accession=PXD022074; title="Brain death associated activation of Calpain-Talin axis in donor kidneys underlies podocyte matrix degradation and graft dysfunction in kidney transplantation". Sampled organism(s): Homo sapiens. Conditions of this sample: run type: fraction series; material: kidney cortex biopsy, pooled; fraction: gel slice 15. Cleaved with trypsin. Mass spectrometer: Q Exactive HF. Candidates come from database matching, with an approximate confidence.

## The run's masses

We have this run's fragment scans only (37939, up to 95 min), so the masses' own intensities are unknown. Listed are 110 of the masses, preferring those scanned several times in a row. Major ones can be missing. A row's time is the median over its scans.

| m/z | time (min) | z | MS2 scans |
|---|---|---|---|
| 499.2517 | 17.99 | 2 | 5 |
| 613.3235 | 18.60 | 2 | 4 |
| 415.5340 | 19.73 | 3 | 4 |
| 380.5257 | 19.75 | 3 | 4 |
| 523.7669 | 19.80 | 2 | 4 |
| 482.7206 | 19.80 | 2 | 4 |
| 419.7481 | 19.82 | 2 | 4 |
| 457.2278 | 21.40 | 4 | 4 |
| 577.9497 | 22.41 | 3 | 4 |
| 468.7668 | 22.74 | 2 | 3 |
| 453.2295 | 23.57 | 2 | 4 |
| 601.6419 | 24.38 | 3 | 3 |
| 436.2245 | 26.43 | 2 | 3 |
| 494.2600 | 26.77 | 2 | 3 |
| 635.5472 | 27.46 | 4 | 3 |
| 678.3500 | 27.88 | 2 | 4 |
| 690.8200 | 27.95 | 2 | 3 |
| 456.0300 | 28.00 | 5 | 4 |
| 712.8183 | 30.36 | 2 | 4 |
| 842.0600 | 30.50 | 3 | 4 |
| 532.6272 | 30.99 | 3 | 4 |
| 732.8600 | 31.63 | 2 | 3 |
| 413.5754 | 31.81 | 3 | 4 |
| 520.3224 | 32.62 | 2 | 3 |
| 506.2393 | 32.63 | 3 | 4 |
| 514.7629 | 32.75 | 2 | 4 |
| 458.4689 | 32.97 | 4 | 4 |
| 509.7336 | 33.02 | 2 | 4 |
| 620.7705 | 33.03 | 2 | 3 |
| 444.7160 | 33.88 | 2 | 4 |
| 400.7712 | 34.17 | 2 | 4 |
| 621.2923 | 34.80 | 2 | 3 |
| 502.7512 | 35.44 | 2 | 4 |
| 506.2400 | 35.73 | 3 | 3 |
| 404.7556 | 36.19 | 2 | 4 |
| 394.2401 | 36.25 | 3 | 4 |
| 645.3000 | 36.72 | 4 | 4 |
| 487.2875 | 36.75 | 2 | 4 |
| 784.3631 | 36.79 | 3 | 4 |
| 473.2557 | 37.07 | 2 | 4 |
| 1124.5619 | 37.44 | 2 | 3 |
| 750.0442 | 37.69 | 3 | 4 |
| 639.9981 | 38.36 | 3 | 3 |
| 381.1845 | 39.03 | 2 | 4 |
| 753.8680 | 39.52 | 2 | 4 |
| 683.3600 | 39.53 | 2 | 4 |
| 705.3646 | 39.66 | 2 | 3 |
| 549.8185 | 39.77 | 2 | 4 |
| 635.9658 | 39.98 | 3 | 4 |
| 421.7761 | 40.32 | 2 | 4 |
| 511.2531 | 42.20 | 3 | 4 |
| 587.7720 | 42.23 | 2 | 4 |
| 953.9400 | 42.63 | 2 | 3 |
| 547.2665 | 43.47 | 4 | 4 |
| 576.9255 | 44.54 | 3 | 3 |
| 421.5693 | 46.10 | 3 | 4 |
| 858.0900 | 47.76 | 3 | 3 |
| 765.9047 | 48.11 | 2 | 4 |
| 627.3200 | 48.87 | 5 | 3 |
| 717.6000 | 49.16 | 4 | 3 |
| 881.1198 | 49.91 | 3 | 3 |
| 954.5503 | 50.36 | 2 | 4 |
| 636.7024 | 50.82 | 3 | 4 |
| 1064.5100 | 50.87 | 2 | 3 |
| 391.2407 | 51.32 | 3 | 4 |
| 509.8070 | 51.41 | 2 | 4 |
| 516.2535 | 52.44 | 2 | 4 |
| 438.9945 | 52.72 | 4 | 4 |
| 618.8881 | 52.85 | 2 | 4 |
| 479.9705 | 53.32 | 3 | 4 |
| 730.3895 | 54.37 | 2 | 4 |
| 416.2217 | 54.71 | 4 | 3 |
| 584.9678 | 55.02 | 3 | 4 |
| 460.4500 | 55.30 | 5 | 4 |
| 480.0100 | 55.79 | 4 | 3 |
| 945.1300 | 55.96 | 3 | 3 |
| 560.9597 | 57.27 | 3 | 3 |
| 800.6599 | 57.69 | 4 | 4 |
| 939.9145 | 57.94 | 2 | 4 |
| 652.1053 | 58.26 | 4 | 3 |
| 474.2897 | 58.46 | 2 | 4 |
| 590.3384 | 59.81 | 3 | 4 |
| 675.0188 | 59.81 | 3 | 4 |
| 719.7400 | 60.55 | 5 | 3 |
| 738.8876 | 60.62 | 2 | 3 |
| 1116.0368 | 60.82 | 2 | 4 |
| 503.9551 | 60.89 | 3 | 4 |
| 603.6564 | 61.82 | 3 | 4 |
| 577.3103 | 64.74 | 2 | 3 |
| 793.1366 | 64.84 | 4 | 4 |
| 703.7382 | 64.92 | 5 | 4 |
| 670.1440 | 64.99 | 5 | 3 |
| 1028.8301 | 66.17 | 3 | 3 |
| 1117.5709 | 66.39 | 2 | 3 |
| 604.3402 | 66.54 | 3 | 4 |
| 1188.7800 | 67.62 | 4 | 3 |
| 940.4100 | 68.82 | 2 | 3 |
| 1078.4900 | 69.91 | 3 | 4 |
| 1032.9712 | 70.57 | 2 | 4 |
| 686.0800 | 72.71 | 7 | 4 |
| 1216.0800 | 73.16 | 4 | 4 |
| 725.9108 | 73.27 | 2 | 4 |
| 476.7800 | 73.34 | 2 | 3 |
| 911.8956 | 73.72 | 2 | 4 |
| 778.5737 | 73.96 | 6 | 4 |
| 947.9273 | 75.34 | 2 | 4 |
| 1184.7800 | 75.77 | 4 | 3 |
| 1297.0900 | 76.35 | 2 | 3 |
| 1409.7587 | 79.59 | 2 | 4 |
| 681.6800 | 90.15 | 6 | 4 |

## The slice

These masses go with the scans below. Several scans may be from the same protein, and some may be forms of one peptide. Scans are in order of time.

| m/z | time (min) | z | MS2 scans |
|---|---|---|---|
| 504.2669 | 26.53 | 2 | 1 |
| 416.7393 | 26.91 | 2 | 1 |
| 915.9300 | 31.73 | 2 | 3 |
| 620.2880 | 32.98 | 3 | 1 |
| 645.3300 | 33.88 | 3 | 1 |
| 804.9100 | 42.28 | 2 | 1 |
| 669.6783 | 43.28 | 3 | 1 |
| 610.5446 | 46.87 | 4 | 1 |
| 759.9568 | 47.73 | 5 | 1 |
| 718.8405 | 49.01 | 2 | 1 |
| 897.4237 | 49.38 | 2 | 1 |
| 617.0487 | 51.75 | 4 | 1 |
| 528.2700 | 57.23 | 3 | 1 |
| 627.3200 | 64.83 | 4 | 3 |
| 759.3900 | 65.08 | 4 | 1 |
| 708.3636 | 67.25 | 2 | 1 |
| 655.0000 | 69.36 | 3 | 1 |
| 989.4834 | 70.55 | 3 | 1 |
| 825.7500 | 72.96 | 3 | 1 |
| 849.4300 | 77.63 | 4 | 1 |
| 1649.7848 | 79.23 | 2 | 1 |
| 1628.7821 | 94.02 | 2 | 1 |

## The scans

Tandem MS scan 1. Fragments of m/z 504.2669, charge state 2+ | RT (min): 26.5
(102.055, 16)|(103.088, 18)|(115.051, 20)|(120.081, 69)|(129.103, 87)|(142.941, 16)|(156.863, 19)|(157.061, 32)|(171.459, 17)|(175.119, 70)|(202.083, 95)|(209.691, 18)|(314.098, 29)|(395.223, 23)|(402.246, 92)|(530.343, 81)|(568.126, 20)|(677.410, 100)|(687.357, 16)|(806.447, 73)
Putative IDs:
1. SNEFKNLR 0.99
From: Isovaleryl-CoA dehydrogenase, mitochondrial (IVD, P26440)
Peak assignments: y5 677.410 | b2 202.083 | y3 402.246 | y4 530.343 | y6 806.447 | y1 175.119 | Imm-F 120.081 | b3-NH3 314.098 | Imm-E 102.055

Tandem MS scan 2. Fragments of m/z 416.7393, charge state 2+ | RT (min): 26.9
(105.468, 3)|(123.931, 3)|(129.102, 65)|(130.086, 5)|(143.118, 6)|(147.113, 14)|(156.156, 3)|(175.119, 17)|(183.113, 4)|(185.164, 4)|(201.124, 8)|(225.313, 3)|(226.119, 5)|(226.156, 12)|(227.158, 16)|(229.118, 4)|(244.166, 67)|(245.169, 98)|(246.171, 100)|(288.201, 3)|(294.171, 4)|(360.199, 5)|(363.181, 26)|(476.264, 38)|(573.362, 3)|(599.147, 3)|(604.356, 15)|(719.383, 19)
Putative IDs:
1. LDKLGMR 0.98
From: Isovaleryl-CoA dehydrogenase, mitochondrial (IVD, P26440)
Peak assignments: y4 476.264 | y3 363.181 | y6 719.383 | y1 175.119 | y5 604.356 | a2 201.124 | y6^2 360.199 | b2 229.118 | y5-NH3^2 294.171

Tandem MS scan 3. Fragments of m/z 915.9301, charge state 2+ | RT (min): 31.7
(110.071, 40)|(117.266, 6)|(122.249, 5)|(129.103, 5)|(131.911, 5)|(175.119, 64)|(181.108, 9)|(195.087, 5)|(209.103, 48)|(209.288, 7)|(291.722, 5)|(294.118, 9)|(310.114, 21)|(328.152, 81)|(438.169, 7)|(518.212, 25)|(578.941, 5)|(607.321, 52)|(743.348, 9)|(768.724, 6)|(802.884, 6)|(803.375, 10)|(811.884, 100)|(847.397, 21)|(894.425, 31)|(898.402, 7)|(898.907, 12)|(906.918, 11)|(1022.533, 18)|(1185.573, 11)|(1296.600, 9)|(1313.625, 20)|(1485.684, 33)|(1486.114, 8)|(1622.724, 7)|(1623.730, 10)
Putative IDs:
1. HAHGDQYKATDFVADR 0.99
From: Isocitrate dehydrogenase [NADP], mitochondrial (IDH2, P48735)
Peak assignments: y14^2 811.884 | b3-H2O 328.152 | y1 175.119 | y5 607.321 | b2 209.103 | Imm-H 110.071 | y13 1485.684 | y8 894.425 | b5 518.212 | y15^2 847.397 | HGD internal 310.114 | y11 1313.625 | y9 1022.533 | y10 1185.573 | p-H2O^2 906.918 | y14 isotope 1623.730 | y14-NH3^2 803.375 | y13^2 743.348 | a2 181.108 | y11-NH3 1296.600 | y14 1622.724 | HGDQ internal 438.169 | y14-H2O^2 802.884 | HG internal 195.087

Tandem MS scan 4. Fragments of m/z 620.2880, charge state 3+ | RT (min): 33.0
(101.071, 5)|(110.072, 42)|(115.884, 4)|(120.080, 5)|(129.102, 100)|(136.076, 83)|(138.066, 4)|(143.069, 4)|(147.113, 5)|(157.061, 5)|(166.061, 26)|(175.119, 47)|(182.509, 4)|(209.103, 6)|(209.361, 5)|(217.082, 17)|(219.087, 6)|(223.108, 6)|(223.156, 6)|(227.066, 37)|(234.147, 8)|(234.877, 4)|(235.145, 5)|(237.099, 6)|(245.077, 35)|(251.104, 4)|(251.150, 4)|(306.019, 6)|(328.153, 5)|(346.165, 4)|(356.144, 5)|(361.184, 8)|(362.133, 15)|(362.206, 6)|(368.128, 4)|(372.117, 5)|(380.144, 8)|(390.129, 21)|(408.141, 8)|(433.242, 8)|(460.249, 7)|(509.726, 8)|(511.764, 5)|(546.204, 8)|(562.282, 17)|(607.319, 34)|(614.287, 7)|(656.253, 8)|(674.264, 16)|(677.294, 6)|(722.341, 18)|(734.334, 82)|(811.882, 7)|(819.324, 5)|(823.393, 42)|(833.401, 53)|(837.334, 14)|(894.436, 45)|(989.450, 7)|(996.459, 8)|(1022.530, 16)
Compared with scan 3, this peptide measures about 28.00 Da heavier. Shared peaks include scan 3's y1, y5, y8, y9 and y14^2. Shifted by that mass: that scan's b2 to 237.099, b5 to 546.204.
Putative IDs:
1. (fo)-HAHGDQYKATDFVADR 0.85
2. something else 0.15
From: Isocitrate dehydrogenase [NADP], mitochondrial (IDH2, P48735)
Peak assignments: Imm-Y 136.076 | y13-H2O^2 734.334 | y1 175.119 | y8 894.436 | Imm-H 110.072 | y7 823.393 | y5 607.319 | b1 166.061 | y6 722.341 | TD internal 217.082 | y9 1022.530 | b6 674.264 | b7 837.334 | b6-H2O 656.253 | b5 546.204 | b9-H2O^2 509.726 | y3 361.184 | y14^2 811.882 | y4 460.249 | p-H2O^3 614.287 | a2 209.103 | b2 237.099 | b2-H2O 219.087 | y9^2 511.764 | b3-H2O 356.144 | Imm-Q 101.071 | Imm-F 120.080 | b7-H2O 819.324 | a3 346.165 | a1 138.066

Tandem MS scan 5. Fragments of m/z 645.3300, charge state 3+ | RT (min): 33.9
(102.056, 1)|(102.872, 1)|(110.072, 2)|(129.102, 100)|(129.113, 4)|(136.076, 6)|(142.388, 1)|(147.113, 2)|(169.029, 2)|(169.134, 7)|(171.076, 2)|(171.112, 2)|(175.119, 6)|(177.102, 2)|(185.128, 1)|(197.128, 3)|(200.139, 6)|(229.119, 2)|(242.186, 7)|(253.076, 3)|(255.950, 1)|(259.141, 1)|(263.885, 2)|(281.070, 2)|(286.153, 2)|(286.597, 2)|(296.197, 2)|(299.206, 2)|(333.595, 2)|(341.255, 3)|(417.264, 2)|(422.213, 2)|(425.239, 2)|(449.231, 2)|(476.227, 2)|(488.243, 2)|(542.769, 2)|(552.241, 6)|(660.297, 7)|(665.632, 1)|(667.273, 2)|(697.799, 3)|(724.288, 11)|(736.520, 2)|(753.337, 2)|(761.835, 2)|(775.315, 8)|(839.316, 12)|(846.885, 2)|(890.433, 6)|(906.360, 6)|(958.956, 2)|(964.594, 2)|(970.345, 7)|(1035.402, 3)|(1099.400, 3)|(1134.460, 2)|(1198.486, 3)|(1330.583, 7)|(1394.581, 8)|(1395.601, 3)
Putative IDs:
1. IKVAKPVVEMDGDEM(ox)TR 0.99
From: Isocitrate dehydrogenase [NADP], mitochondrial (IDH2, P48735)
Peak assignments: y7 839.316 | y6 724.288 | y12 1394.581 | y7-CH4SO 775.315 | y12-CH4SO 1330.583 | y6-CH4SO 660.297 | b2 242.186 | y8 970.345 | y1 175.119 | y4 552.241 | y8-CH4SO 906.360 | Imm-R 129.113 | y9 1099.400 | b3 341.255 | y9-CH4SO 1035.402 | y12^2 697.799 | y10 1198.486 | y4-CH4SO 488.243 | y13-NH3^2 753.337 | KVA internal 299.206 | y15^2 846.885 | PVV internal 296.197 | PVVE internal 425.239 | y13^2 761.835 | b7 736.520 | y5 667.273 | Imm-E 102.056 | y2-NH3 259.141

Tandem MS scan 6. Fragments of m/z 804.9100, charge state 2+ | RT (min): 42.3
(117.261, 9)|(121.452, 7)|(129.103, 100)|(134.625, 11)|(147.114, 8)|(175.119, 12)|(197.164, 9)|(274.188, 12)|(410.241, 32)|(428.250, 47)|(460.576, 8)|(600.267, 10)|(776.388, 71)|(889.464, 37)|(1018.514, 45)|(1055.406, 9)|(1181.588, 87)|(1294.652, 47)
Putative IDs:
1. DAKLYEIGAGTSEVR 0.90
From: Isovaleryl-CoA dehydrogenase, mitochondrial (IVD, P26440)
Peak assignments: y11 1181.588 | y8 776.388 | b4 428.250 | y12 1294.652 | b10 1018.514 | y9 889.464 | b4-H2O 410.241 | y2 274.188 | y1 175.119

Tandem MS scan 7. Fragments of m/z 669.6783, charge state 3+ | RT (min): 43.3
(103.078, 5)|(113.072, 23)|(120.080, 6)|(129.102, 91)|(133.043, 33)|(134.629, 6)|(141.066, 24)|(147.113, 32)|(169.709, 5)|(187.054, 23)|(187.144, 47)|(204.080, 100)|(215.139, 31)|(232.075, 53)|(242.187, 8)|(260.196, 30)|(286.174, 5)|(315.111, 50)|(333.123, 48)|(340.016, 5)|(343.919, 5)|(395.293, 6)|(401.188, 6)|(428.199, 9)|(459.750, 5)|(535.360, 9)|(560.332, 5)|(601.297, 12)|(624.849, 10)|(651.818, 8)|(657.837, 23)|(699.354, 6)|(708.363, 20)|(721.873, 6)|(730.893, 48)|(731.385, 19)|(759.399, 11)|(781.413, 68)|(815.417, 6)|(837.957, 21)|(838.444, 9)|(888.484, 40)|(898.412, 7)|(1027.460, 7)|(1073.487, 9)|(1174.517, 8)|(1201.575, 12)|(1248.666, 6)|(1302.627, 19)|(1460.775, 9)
Putative IDs:
1. C(cam)ATITPDEARVEEFKLK 0.99
From: Isocitrate dehydrogenase [NADP], mitochondrial (IDH2, P48735)
Peak assignments: a2 204.080 | y1-H2O 129.102 | y13^2 781.413 | b2 232.075 | b3-H2O 315.111 | b3 333.123 | y12^2 730.893 | TI-CO internal 187.144 | y15^2 888.484 | a1 133.043 | y1 147.113 | TI internal 215.139 | y2 260.196 | y14^2 837.957 | y10^2 624.849 | y12 1460.775 | y4 535.360 | b4-H2O 428.199 | y2-H2O 242.187 | Imm-F 120.080 | y9^2 560.332 | ATI internal 286.174

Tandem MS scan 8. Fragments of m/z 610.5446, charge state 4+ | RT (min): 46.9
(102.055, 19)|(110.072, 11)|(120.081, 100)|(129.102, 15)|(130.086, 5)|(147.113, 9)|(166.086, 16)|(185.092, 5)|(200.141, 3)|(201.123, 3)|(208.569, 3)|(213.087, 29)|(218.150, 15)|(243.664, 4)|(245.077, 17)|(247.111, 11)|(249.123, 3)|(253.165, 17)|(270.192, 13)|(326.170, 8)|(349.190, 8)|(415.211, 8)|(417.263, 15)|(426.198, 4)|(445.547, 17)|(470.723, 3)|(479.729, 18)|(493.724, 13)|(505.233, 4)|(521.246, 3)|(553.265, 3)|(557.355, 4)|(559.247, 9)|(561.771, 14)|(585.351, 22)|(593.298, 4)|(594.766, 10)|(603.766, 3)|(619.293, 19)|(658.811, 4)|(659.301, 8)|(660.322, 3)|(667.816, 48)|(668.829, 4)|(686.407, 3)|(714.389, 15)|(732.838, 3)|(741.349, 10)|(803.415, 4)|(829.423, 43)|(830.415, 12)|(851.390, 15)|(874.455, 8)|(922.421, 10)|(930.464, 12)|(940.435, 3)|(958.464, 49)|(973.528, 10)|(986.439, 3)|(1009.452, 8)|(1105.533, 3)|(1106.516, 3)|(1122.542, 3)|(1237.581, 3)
Putative IDs:
1. LRFPAEDEFPDLSAHNNHMAK 0.99
From: Creatine kinase B-type (CKB, P12277)
Peak assignments: Imm-F 120.081 | b8 958.464 | y12^2 667.816 | b7 829.423 | PD internal 213.087 | b5 585.351 | y11^2 619.293 | Imm-E 102.055 | b8^2 479.729 | b2-NH3 253.165 | y12^3 445.547 | ED internal 245.077 | b3 417.263 | y7 851.390 | y2 218.150 | b6 714.389 | y1-H2O 129.102 | y10^2 561.771 | b2 270.192 | a8 930.464 | Imm-H 110.072 | y13^2 741.349 | y8 922.421 | y1 147.113 | y3 349.190 | b11^2 659.301 | PDL internal 326.170 | y9 1009.452 | b7^2 415.211 | PD-CO internal 185.092 | y1-NH3 130.086 | y7^2 426.198 | y12-H2O^2 658.811 | a5 557.355 | y9^2 505.233 | y2-NH3 201.123 | y2-H2O 200.141 | y10 1122.542 | b9^2 553.265 | b9 1105.533 | b8-H2O^2 470.723 | y11 1237.581 | b8-H2O 940.435 | y13-NH3^2 732.838

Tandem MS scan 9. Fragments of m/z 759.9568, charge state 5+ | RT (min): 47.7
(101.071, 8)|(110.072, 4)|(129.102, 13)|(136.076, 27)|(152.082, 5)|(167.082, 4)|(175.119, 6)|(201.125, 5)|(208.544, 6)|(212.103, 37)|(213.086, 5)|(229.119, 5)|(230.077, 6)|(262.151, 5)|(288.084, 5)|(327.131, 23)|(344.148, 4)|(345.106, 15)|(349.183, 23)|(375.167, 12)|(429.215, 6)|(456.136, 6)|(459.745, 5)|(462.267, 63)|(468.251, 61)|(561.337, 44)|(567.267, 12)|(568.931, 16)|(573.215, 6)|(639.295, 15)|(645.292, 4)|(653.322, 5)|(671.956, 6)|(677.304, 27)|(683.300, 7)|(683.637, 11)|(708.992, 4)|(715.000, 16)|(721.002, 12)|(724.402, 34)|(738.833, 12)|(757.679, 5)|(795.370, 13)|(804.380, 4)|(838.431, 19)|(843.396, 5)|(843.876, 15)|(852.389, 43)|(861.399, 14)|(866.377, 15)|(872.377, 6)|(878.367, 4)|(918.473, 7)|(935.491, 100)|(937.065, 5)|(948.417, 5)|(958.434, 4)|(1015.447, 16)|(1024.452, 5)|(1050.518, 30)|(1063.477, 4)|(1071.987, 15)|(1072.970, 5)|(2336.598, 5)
Putative IDs:
1. (ac)-HGGYKPSDEHKTDLNPDNLQGGDDLDPNYVLSSR 0.35
2. something else 0.65
From: Creatine kinase B-type (CKB, P12277), if the peptide is right
Peak assignments: y8 935.491 | y4 462.267 | y8^2 468.251 | y5 561.337 | b15-H2O^2 852.389 | NP internal 212.103 | y6 724.402 | y9 1050.518 | Imm-Y 136.076 | NPD internal 327.131 | y3 349.183 | y7 838.431 | b18-H2O^2 1015.447 | b19-H2O^2 1071.987 | b8-H2O 866.377 | GGDD internal 345.106 | b15^2 861.399 | b14-H2O^2 795.370 | b5-H2O 567.267 | PNY internal 375.167 | b13-H2O^2 738.833 | b19^3 721.002 | b18^3 isotope 683.637 | Imm-Q 101.071 | b18^3 683.300 | y8-NH3 918.473 | DN internal 230.077 | y1 175.119 | y8-NH3^2 459.745 | b18^2 1024.452 | DL internal 229.119 | a1 152.082 | LS internal 201.125 | GDD internal 288.084 | y2 262.151 | PD internal 213.086 | DDL internal 344.148 | b17^3 645.292 | b17-H2O^2 958.434 | b14^2 804.380 | Imm-H 110.072

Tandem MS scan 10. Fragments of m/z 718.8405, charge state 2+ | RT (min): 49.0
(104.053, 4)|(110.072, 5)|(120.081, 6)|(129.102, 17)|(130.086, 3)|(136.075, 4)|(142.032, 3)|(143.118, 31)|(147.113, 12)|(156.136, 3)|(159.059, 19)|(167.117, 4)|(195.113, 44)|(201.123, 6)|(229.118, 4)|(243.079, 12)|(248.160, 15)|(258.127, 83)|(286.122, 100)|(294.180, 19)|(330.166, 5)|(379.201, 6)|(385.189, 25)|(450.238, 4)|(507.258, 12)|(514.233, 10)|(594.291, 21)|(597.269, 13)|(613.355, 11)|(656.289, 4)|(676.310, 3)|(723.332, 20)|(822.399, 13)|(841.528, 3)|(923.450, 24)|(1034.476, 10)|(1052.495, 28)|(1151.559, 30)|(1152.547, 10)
Putative IDs:
1. (+26)-VC(cam)VETVESGAMTK 0.85
2. something else 0.15
From: Isocitrate dehydrogenase [NADP], mitochondrial (IDH2, P48735)
Peak assignments: b2 286.122 | a2 258.127 | y11 1151.559 | y10 1052.495 | b3 385.189 | y9 923.450 | y6 594.291 | y7 723.332 | y1-H2O 129.102 | y2 248.160 | y8 822.399 | b5-H2O 597.269 | y5 507.258 | y1 147.113 | b4 514.233 | y10-H2O 1034.476 | y3 379.201 | TV internal 201.123 | VET internal 330.166 | y4 450.238 | VE internal 229.118 | Imm-M 104.053 | y1-NH3 130.086

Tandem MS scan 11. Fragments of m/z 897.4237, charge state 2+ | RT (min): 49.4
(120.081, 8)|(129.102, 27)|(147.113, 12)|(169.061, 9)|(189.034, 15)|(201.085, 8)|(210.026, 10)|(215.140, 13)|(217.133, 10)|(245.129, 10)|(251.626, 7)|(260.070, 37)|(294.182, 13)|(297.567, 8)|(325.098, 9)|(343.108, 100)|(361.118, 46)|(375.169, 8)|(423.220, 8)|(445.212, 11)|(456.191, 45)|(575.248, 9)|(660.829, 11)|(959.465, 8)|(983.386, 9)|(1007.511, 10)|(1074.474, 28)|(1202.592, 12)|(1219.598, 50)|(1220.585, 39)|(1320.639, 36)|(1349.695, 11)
Putative IDs:
1. (fo)-C(cam)ATITPDEARVEEFK 0.90
From: Isocitrate dehydrogenase [NADP], mitochondrial (IDH2, P48735)
Peak assignments: b3-H2O 343.108 | y10 1219.598 | b3 361.118 | b4-H2O 456.191 | b2 260.070 | y11 1320.639 | y1-H2O 129.102 | b1 189.034 | y2 294.182 | TI internal 215.140 | y1 147.113 | y11^2 660.829 | y8 1007.511 | b5 575.248 | EA internal 201.085 | y3 423.220 | Imm-F 120.081

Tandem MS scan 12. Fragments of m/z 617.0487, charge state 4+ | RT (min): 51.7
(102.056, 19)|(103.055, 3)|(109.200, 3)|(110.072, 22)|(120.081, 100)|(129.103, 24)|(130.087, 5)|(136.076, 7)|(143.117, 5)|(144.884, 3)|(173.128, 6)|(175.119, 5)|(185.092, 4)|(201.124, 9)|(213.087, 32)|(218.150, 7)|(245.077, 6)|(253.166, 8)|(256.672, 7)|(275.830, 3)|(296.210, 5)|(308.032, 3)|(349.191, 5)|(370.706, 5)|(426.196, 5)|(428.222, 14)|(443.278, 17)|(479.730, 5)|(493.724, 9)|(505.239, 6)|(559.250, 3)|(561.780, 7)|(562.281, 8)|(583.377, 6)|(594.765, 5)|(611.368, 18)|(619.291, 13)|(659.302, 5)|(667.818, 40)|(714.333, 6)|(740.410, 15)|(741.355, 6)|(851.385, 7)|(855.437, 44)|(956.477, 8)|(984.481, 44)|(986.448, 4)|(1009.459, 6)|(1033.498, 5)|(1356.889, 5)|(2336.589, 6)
Relative to scan 8, the neutral mass is about 26.02 Da heavier. The peaks in common include that scan's y7, y7^2, y9, y9^2, y10^2, y11^2, y12^2 and y13^2. Moved by the same mass: that scan's b2 to 296.210, b3 to 443.278, b5 to 611.368, b6 to 740.410, b7 to 855.437.
Putative IDs:
1. (+26)-LRFPAEDEFPDLSAHNNHMAK 0.85
2. something else 0.15
From: Creatine kinase B-type (CKB, P12277)
Peak assignments: Imm-F 120.081 | b8 984.481 | b7 855.437 | y12^2 667.818 | PD internal 213.087 | y1-H2O 129.103 | Imm-H 110.072 | Imm-E 102.056 | b5 611.368 | b3 443.278 | b6 740.410 | b7^2 428.222 | y11^2 619.291 | y2-NH3 201.124 | y10^2 isotope 562.281 | y7 851.385 | y2 218.150 | y10^2 561.780 | ED internal 245.077 | a5 583.377 | y6 714.333 | y9 1009.459 | y13^2 741.355 | y9^2 505.239 | b6^2 370.706 | y1-NH3 130.087 | y12-NH3^2 659.302 | y3 349.191 | y7^2 426.196 | b2 296.210 | PD-CO internal 185.092

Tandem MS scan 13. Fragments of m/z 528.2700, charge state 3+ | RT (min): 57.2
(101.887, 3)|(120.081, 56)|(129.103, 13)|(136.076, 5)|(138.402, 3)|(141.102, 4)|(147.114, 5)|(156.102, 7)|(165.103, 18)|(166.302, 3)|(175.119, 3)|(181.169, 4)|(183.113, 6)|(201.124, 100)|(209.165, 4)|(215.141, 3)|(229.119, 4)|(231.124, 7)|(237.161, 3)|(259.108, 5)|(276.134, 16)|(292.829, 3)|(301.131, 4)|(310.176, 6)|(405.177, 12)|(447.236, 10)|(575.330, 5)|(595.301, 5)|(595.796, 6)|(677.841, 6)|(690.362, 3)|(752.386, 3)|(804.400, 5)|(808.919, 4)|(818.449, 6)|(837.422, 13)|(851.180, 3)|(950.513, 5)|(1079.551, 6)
Putative IDs:
1. DIFQEIFDKHYK 0.99
From: Isocitrate dehydrogenase [NADP], mitochondrial (IDH2, P48735)
Peak assignments: a2 201.124 | Imm-F 120.081 | FQ internal 276.134 | y1-H2O 129.103 | y6 837.422 | FQE internal 405.177 | y3 447.236 | y2 310.176 | y8 1079.551 | y9-NH3^2 595.796 | y10^2 677.841 | y7 950.513 | y9-H2O^2 595.301 | y1 147.114 | Imm-Y 136.076 | y4 575.330 | HY internal 301.131 | b2 229.119 | y5 690.362

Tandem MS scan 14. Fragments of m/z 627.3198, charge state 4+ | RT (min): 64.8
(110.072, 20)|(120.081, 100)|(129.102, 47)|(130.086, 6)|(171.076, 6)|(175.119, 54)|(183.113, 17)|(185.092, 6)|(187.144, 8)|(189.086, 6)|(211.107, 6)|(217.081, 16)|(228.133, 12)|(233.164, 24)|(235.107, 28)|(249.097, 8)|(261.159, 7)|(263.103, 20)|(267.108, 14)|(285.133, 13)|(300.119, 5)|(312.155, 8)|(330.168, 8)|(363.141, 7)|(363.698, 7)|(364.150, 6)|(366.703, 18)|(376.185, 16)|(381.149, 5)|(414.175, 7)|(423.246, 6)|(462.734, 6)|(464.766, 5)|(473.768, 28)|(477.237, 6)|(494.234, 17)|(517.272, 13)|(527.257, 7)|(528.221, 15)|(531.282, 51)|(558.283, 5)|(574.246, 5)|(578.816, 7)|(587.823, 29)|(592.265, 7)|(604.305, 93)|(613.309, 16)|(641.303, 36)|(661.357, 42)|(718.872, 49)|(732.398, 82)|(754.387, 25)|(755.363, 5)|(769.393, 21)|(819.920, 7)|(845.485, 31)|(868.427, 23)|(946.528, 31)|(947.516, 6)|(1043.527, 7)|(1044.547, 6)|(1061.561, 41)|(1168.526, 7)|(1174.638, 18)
Putative IDs:
1. LNEHFLNTTDFLDTIKSNLDR 0.99
From: Isocitrate dehydrogenase [NADP], mitochondrial (IDH2, P48735)
Peak assignments: Imm-F 120.081 | y5 604.305 | y6 732.398 | y1 175.119 | y9^2 531.282 | y12^2 718.872 | y11^2 661.357 | y9 1061.561 | b5 641.303 | y8 946.528 | y7 845.485 | y10^2 587.823 | DF-CO internal 235.107 | y8^2 473.768 | b6 754.387 | FL-CO internal 233.164 | b7 868.427 | y13^2 769.393 | DF internal 263.103 | Imm-H 110.072 | y10 1174.638 | y6^2 366.703 | b4 494.234 | a5 613.309 | TD internal 217.081 | DFL internal 376.185 | NEHF internal 528.221 | EH internal 267.108 | y4 517.272 | HF internal 285.133 | b2 228.133 | EH-H2O internal 249.097 | LDT-H2O internal 312.155 | LDT internal 330.168 | NEH-H2O internal 363.141 | EHF internal 414.175 | b9-NH3^2 527.257 | y14^2 819.920 | b10-NH3 1168.526 | FL internal 261.159 | y10-H2O^2 578.816 | b2-NH3 211.107 | y7^2 423.246 | TDFL internal 477.237 | TD-CO internal 189.086 | TDF internal 364.150 | y8-H2O^2 464.766 | NEH internal 381.149

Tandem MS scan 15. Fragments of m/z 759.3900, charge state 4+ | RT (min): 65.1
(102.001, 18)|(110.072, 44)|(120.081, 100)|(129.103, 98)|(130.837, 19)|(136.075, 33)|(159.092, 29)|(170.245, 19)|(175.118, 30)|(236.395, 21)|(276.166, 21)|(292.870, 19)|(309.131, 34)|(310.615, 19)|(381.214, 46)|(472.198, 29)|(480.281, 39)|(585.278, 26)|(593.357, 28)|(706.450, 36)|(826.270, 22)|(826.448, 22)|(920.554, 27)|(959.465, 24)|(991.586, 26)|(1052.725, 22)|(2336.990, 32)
Putative IDs:
1. GNHYILNGNKFWITN(deam)GPDADVLIVYAK via the M+1 peak 0.40
2. GNHYILN(deam)GNKFWITNGPDADVLIVYAK via the M+1 peak 0.40
3. GNHYILNGN(deam)KFWITNGPDADVLIVYAK via the M+1 peak 0.05
4. something else 0.15
From: Isovaleryl-CoA dehydrogenase, mitochondrial (IVD, P26440)
Peak assignments for the first candidate: Imm-F 120.081 | y1-H2O 129.103 | y3 381.214 | Imm-H 110.072 | y4 480.281 | y6 706.450 | b3 309.131 | Imm-Y 136.075 | b4 472.198 | Imm-W 159.092 | y8 920.554 | y9 991.586 | b5 585.278

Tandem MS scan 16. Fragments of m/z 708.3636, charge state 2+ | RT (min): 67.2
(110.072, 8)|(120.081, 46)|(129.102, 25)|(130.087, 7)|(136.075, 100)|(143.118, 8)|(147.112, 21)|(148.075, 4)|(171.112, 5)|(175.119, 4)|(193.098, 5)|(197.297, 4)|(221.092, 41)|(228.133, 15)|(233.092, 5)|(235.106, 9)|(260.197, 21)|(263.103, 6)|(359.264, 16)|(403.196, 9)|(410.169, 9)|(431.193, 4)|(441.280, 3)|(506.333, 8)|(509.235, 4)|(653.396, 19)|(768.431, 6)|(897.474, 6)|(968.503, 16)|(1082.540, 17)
Putative IDs:
1. YGLNAEDFFVLK 0.99
From: N-acyl-phosphatidylethanolamine-hydrolyzing phospholipase D (NAPEPLD, Q6IQ20)
Peak assignments: Imm-Y 136.075 | Imm-F 120.081 | b2 221.092 | y1-H2O 129.102 | y2 260.197 | y1 147.112 | y5 653.396 | y9 1082.540 | y8 968.503 | y3 359.264 | LN internal 228.133 | DF-CO internal 235.106 | DFF internal 410.169 | y4 506.333 | GL-CO internal 143.118 | y1-NH3 130.087 | y6 768.431 | y7 897.474 | DF internal 263.103 | a2 193.098 | GL internal 171.112 | DFFV internal 509.235 | b4-NH3 431.193

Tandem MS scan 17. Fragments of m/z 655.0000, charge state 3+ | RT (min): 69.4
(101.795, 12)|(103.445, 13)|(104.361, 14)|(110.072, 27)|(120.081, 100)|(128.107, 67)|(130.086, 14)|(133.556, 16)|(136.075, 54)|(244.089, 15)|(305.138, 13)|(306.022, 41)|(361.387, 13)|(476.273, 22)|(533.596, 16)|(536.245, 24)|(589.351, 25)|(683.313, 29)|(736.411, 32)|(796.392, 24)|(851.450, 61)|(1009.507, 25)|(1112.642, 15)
Putative IDs:
1. (ac)-LNEHFLNTTDFLDTIK 0.40
2. something else 0.60
From: Isocitrate dehydrogenase [NADP], mitochondrial (IDH2, P48735), if the peptide is right
Peak assignments: Imm-F 120.081 | a1 128.107 | y7 851.450 | y6 736.411 | b5 683.313 | Imm-H 110.072 | y5 589.351 | b6 796.392 | b4 536.245 | y4 476.273 | y1-NH3 130.086

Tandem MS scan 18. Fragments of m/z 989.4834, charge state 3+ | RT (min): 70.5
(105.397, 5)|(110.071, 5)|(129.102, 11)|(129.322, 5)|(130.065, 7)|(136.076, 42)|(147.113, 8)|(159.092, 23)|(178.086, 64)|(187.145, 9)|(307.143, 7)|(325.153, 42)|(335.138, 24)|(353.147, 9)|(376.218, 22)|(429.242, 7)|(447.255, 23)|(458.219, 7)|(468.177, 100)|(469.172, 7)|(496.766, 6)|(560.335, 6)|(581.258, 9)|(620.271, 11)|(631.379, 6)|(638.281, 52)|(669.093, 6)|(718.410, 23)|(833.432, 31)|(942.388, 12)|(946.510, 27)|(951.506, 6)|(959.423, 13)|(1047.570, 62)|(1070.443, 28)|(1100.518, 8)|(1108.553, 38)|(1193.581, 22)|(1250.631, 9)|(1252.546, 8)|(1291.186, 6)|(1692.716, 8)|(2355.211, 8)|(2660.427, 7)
Putative IDs:
1. (ac)-YFDLGLPNRDQTDDQVTIDSALATQK 0.90
From: Isocitrate dehydrogenase [NADP], mitochondrial (IDH2, P48735)
Peak assignments: b3 468.177 | a1 178.086 | y10 1047.570 | b5 638.281 | a2 325.153 | Imm-Y 136.076 | y20^2 1108.553 | y8 833.432 | y9 946.510 | b2-H2O 335.138 | y4 447.255 | y7 718.410 | y22^2 1193.581 | y3 376.218 | y1-H2O 129.102 | b5-H2O 620.271 | b2 353.147 | b4 581.258 | y1 147.113 | y4-H2O 429.242 | y5 560.335 | y6 631.379

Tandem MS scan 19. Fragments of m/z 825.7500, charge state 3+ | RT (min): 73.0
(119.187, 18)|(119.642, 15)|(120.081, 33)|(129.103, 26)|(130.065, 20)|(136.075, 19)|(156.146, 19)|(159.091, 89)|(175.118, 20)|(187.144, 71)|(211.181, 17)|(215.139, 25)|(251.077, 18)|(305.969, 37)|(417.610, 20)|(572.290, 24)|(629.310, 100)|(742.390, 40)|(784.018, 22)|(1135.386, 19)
Putative IDs:
1. TLMDDNKVLWGSWSVLGPWNR via the M+1 peak 0.85
2. something else 0.15
From: N-acyl-phosphatidylethanolamine-hydrolyzing phospholipase D (NAPEPLD, Q6IQ20)
Peak assignments: y5 629.310 | Imm-W 159.091 | a2 187.144 | y6 742.390 | b2 215.139 | y4 572.290 | y1 175.118

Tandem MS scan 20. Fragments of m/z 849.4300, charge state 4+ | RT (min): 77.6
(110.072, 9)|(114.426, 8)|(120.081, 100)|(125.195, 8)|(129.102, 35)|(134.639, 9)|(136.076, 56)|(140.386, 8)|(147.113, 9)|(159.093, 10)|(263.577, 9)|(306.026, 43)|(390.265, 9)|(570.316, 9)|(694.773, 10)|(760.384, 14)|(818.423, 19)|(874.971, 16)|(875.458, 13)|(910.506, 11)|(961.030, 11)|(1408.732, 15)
Putative IDs:
1. AMKLEQEFGEYFTAIVQGDSLEEIYNKIK via the M+1 peak 0.55
2. something else 0.45
From: Disks large homolog 3 (DLG3, Q92796), if the peptide is right
Peak assignments: Imm-F 120.081 | Imm-Y 136.076 | y1-H2O 129.102 | y14^2 818.423 | y15^2 874.971 | y12 1408.732 | y13-NH3^2 760.384 | y16^2 910.506 | y17^2 961.030 | y1 147.113

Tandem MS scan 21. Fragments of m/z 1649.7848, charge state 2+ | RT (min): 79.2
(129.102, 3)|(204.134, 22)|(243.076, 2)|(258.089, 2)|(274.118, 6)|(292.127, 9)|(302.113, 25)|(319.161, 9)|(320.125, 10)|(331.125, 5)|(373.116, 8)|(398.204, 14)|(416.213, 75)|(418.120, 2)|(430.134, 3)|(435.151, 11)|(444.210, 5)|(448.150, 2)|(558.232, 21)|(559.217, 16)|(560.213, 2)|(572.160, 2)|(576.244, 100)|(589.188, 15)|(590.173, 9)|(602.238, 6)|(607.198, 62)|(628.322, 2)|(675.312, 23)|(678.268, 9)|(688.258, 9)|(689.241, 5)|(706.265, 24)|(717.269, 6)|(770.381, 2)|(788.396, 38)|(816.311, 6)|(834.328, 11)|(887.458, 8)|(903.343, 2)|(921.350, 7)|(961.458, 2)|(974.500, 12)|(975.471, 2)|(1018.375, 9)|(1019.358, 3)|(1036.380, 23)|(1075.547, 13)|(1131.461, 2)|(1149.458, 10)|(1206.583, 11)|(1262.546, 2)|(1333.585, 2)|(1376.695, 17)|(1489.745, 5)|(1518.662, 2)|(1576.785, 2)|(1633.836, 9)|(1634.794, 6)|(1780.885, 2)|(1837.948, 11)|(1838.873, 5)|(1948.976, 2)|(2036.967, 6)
Putative IDs:
1. (ac)-NYDGDVQSDILAQGFGSLGLMTSVLVC(cam)PDGK 0.85
2. something else 0.15
From: Isocitrate dehydrogenase [NADP], mitochondrial (IDH2, P48735)
Peak assignments: y5 576.244 | y4 416.213 | b5 607.198 | y7 788.396 | b2-H2O 302.113 | b6 706.265 | y6 675.312 | b9 1036.380 | y2 204.134 | y5-H2O 558.232 | y13 1376.695 | y5-NH3 559.217 | b5-H2O 589.188 | y4-H2O 398.204 | y10 1075.547 | y9 974.500 | y18 1837.948 | b7 834.328 | b3 435.151 | y11 1206.583 | b10 1149.458 | b2 320.125 | b9-H2O 1018.375 | a2 292.127 | a6 678.268 | y16 1633.836 | y3 319.161 | b6-H2O 688.258 | b5-NH3 590.173 | C(cam)PD internal 373.116 | y8 887.458 | b8 921.350 | b7-H2O 816.311 | QSD internal 331.125 | QSDI internal 444.210 | b6-NH3 689.241 | b9-NH3 1019.358 | y1-H2O 129.102 | y19-NH3 1948.976 | b8-H2O 903.343 | b10-H2O 1131.461 | b14 1518.662 | b3-NH3 418.120 | b11 1262.546 | y15 1576.785 | b12 1333.585 | C(cam)P internal 258.089 | y7-H2O 770.381 | y17 1780.885

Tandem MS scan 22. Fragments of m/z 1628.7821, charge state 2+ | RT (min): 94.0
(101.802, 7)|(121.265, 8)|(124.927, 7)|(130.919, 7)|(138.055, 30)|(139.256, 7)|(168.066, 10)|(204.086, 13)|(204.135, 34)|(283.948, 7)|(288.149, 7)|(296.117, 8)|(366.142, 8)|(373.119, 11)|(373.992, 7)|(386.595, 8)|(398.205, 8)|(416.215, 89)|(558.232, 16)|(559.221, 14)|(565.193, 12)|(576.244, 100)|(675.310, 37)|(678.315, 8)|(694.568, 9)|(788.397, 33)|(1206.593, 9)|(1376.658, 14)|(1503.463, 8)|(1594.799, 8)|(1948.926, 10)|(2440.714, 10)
Relative to scan 21, the neutral mass is about 42.01 Da lighter. Shared peaks include scan 21's y2, y4, y5, y6, y7 and y11. Moved by the same mass: that scan's b5 to 565.193.
Putative IDs:
1. NYDGDVQSDILAQGFGSLGLMTSVLVC(cam)PDGK 0.60
2. something else 0.40
From: Isocitrate dehydrogenase [NADP], mitochondrial (IDH2, P48735), if the peptide is right
Peak assignments: y5 576.244 | y4 416.215 | y6 675.310 | y2 204.135 | y7 788.397 | y5-H2O 558.232 | y5-NH3 559.221 | b5 565.193 | C(cam)PD internal 373.119 | y11 1206.593 | y4-H2O 398.205

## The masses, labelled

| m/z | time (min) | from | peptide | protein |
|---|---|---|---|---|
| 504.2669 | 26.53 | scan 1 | SNEFKNLR | IVD |
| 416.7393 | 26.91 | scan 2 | LDKLGMR | IVD |
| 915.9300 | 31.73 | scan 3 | HAHGDQYKATDFVADR | IDH2 |
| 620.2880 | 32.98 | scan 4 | (fo)-HAHGDQYKATDFVADR | IDH2 |
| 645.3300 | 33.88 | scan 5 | IKVAKPVVEMDGDEM(ox)TR | IDH2 |
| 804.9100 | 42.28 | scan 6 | DAKLYEIGAGTSEVR | IVD |
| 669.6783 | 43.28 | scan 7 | C(cam)ATITPDEARVEEFKLK | IDH2 |
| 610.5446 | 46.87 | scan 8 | LRFPAEDEFPDLSAHNNHMAK | CKB |
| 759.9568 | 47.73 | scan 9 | (ac)-HGGYKPSDEHKTDLNPDNLQGGDDLDPNYVLSSR (only a guess) | CKB, if the peptide is right |
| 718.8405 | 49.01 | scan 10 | (+26)-VC(cam)VETVESGAMTK | IDH2 |
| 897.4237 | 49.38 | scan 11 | (fo)-C(cam)ATITPDEARVEEFK | IDH2 |
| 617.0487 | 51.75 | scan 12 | (+26)-LRFPAEDEFPDLSAHNNHMAK | CKB |
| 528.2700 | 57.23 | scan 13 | DIFQEIFDKHYK | IDH2 |
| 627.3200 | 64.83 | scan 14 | LNEHFLNTTDFLDTIKSNLDR | IDH2 |
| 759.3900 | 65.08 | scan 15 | GNHYILNGNKFWITN(deam)GPDADVLIVYAK via the M+1 peak (uncertain) | IVD |
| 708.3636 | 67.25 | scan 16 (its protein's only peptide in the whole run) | YGLNAEDFFVLK | NAPEPLD (rests on one peptide) |
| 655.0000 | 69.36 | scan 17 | (ac)-LNEHFLNTTDFLDTIK (only a guess) | IDH2, if the peptide is right |
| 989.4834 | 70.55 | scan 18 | (ac)-YFDLGLPNRDQTDDQVTIDSALATQK | IDH2 |
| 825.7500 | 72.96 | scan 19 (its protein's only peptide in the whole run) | TLMDDNKVLWGSWSVLGPWNR via the M+1 peak | NAPEPLD (rests on one peptide) |
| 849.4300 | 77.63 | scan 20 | AMKLEQEFGEYFTAIVQGDSLEEIYNKIK via the M+1 peak (uncertain) | DLG3, if the peptide is right |
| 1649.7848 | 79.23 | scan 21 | (ac)-NYDGDVQSDILAQGFGSLGLMTSVLVC(cam)PDGK | IDH2 |
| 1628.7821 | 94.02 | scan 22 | NYDGDVQSDILAQGFGSLGLMTSVLVC(cam)PDGK (uncertain) | IDH2, if the peptide is right |

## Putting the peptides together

- Scans 1, 2, 6 and 15: 4 peptides of Isovaleryl-CoA dehydrogenase, mitochondrial (IVD, P26440). These scans cover residues 74-81, 187-213, 243-249 and 399-413 of its 426 residues.
- Scans 3, 4, 5, 7, 10, 11, 13, 14, 18 and 21: 9 peptides of Isocitrate dehydrogenase [NADP], mitochondrial (IDH2, P48735). These scans cover residues 44-60, 81-106, 113-129, 173-188, 264-275, 310-340, 401-413 and 427-447 of its 452 residues. Scans 17 and 22 may belong here too.
- Scans 16 and 19: 2 peptides of N-acyl-phosphatidylethanolamine-hydrolyzing phospholipase D (NAPEPLD, Q6IQ20). These scans cover residues 258-278 and 368-379 of its 393 residues.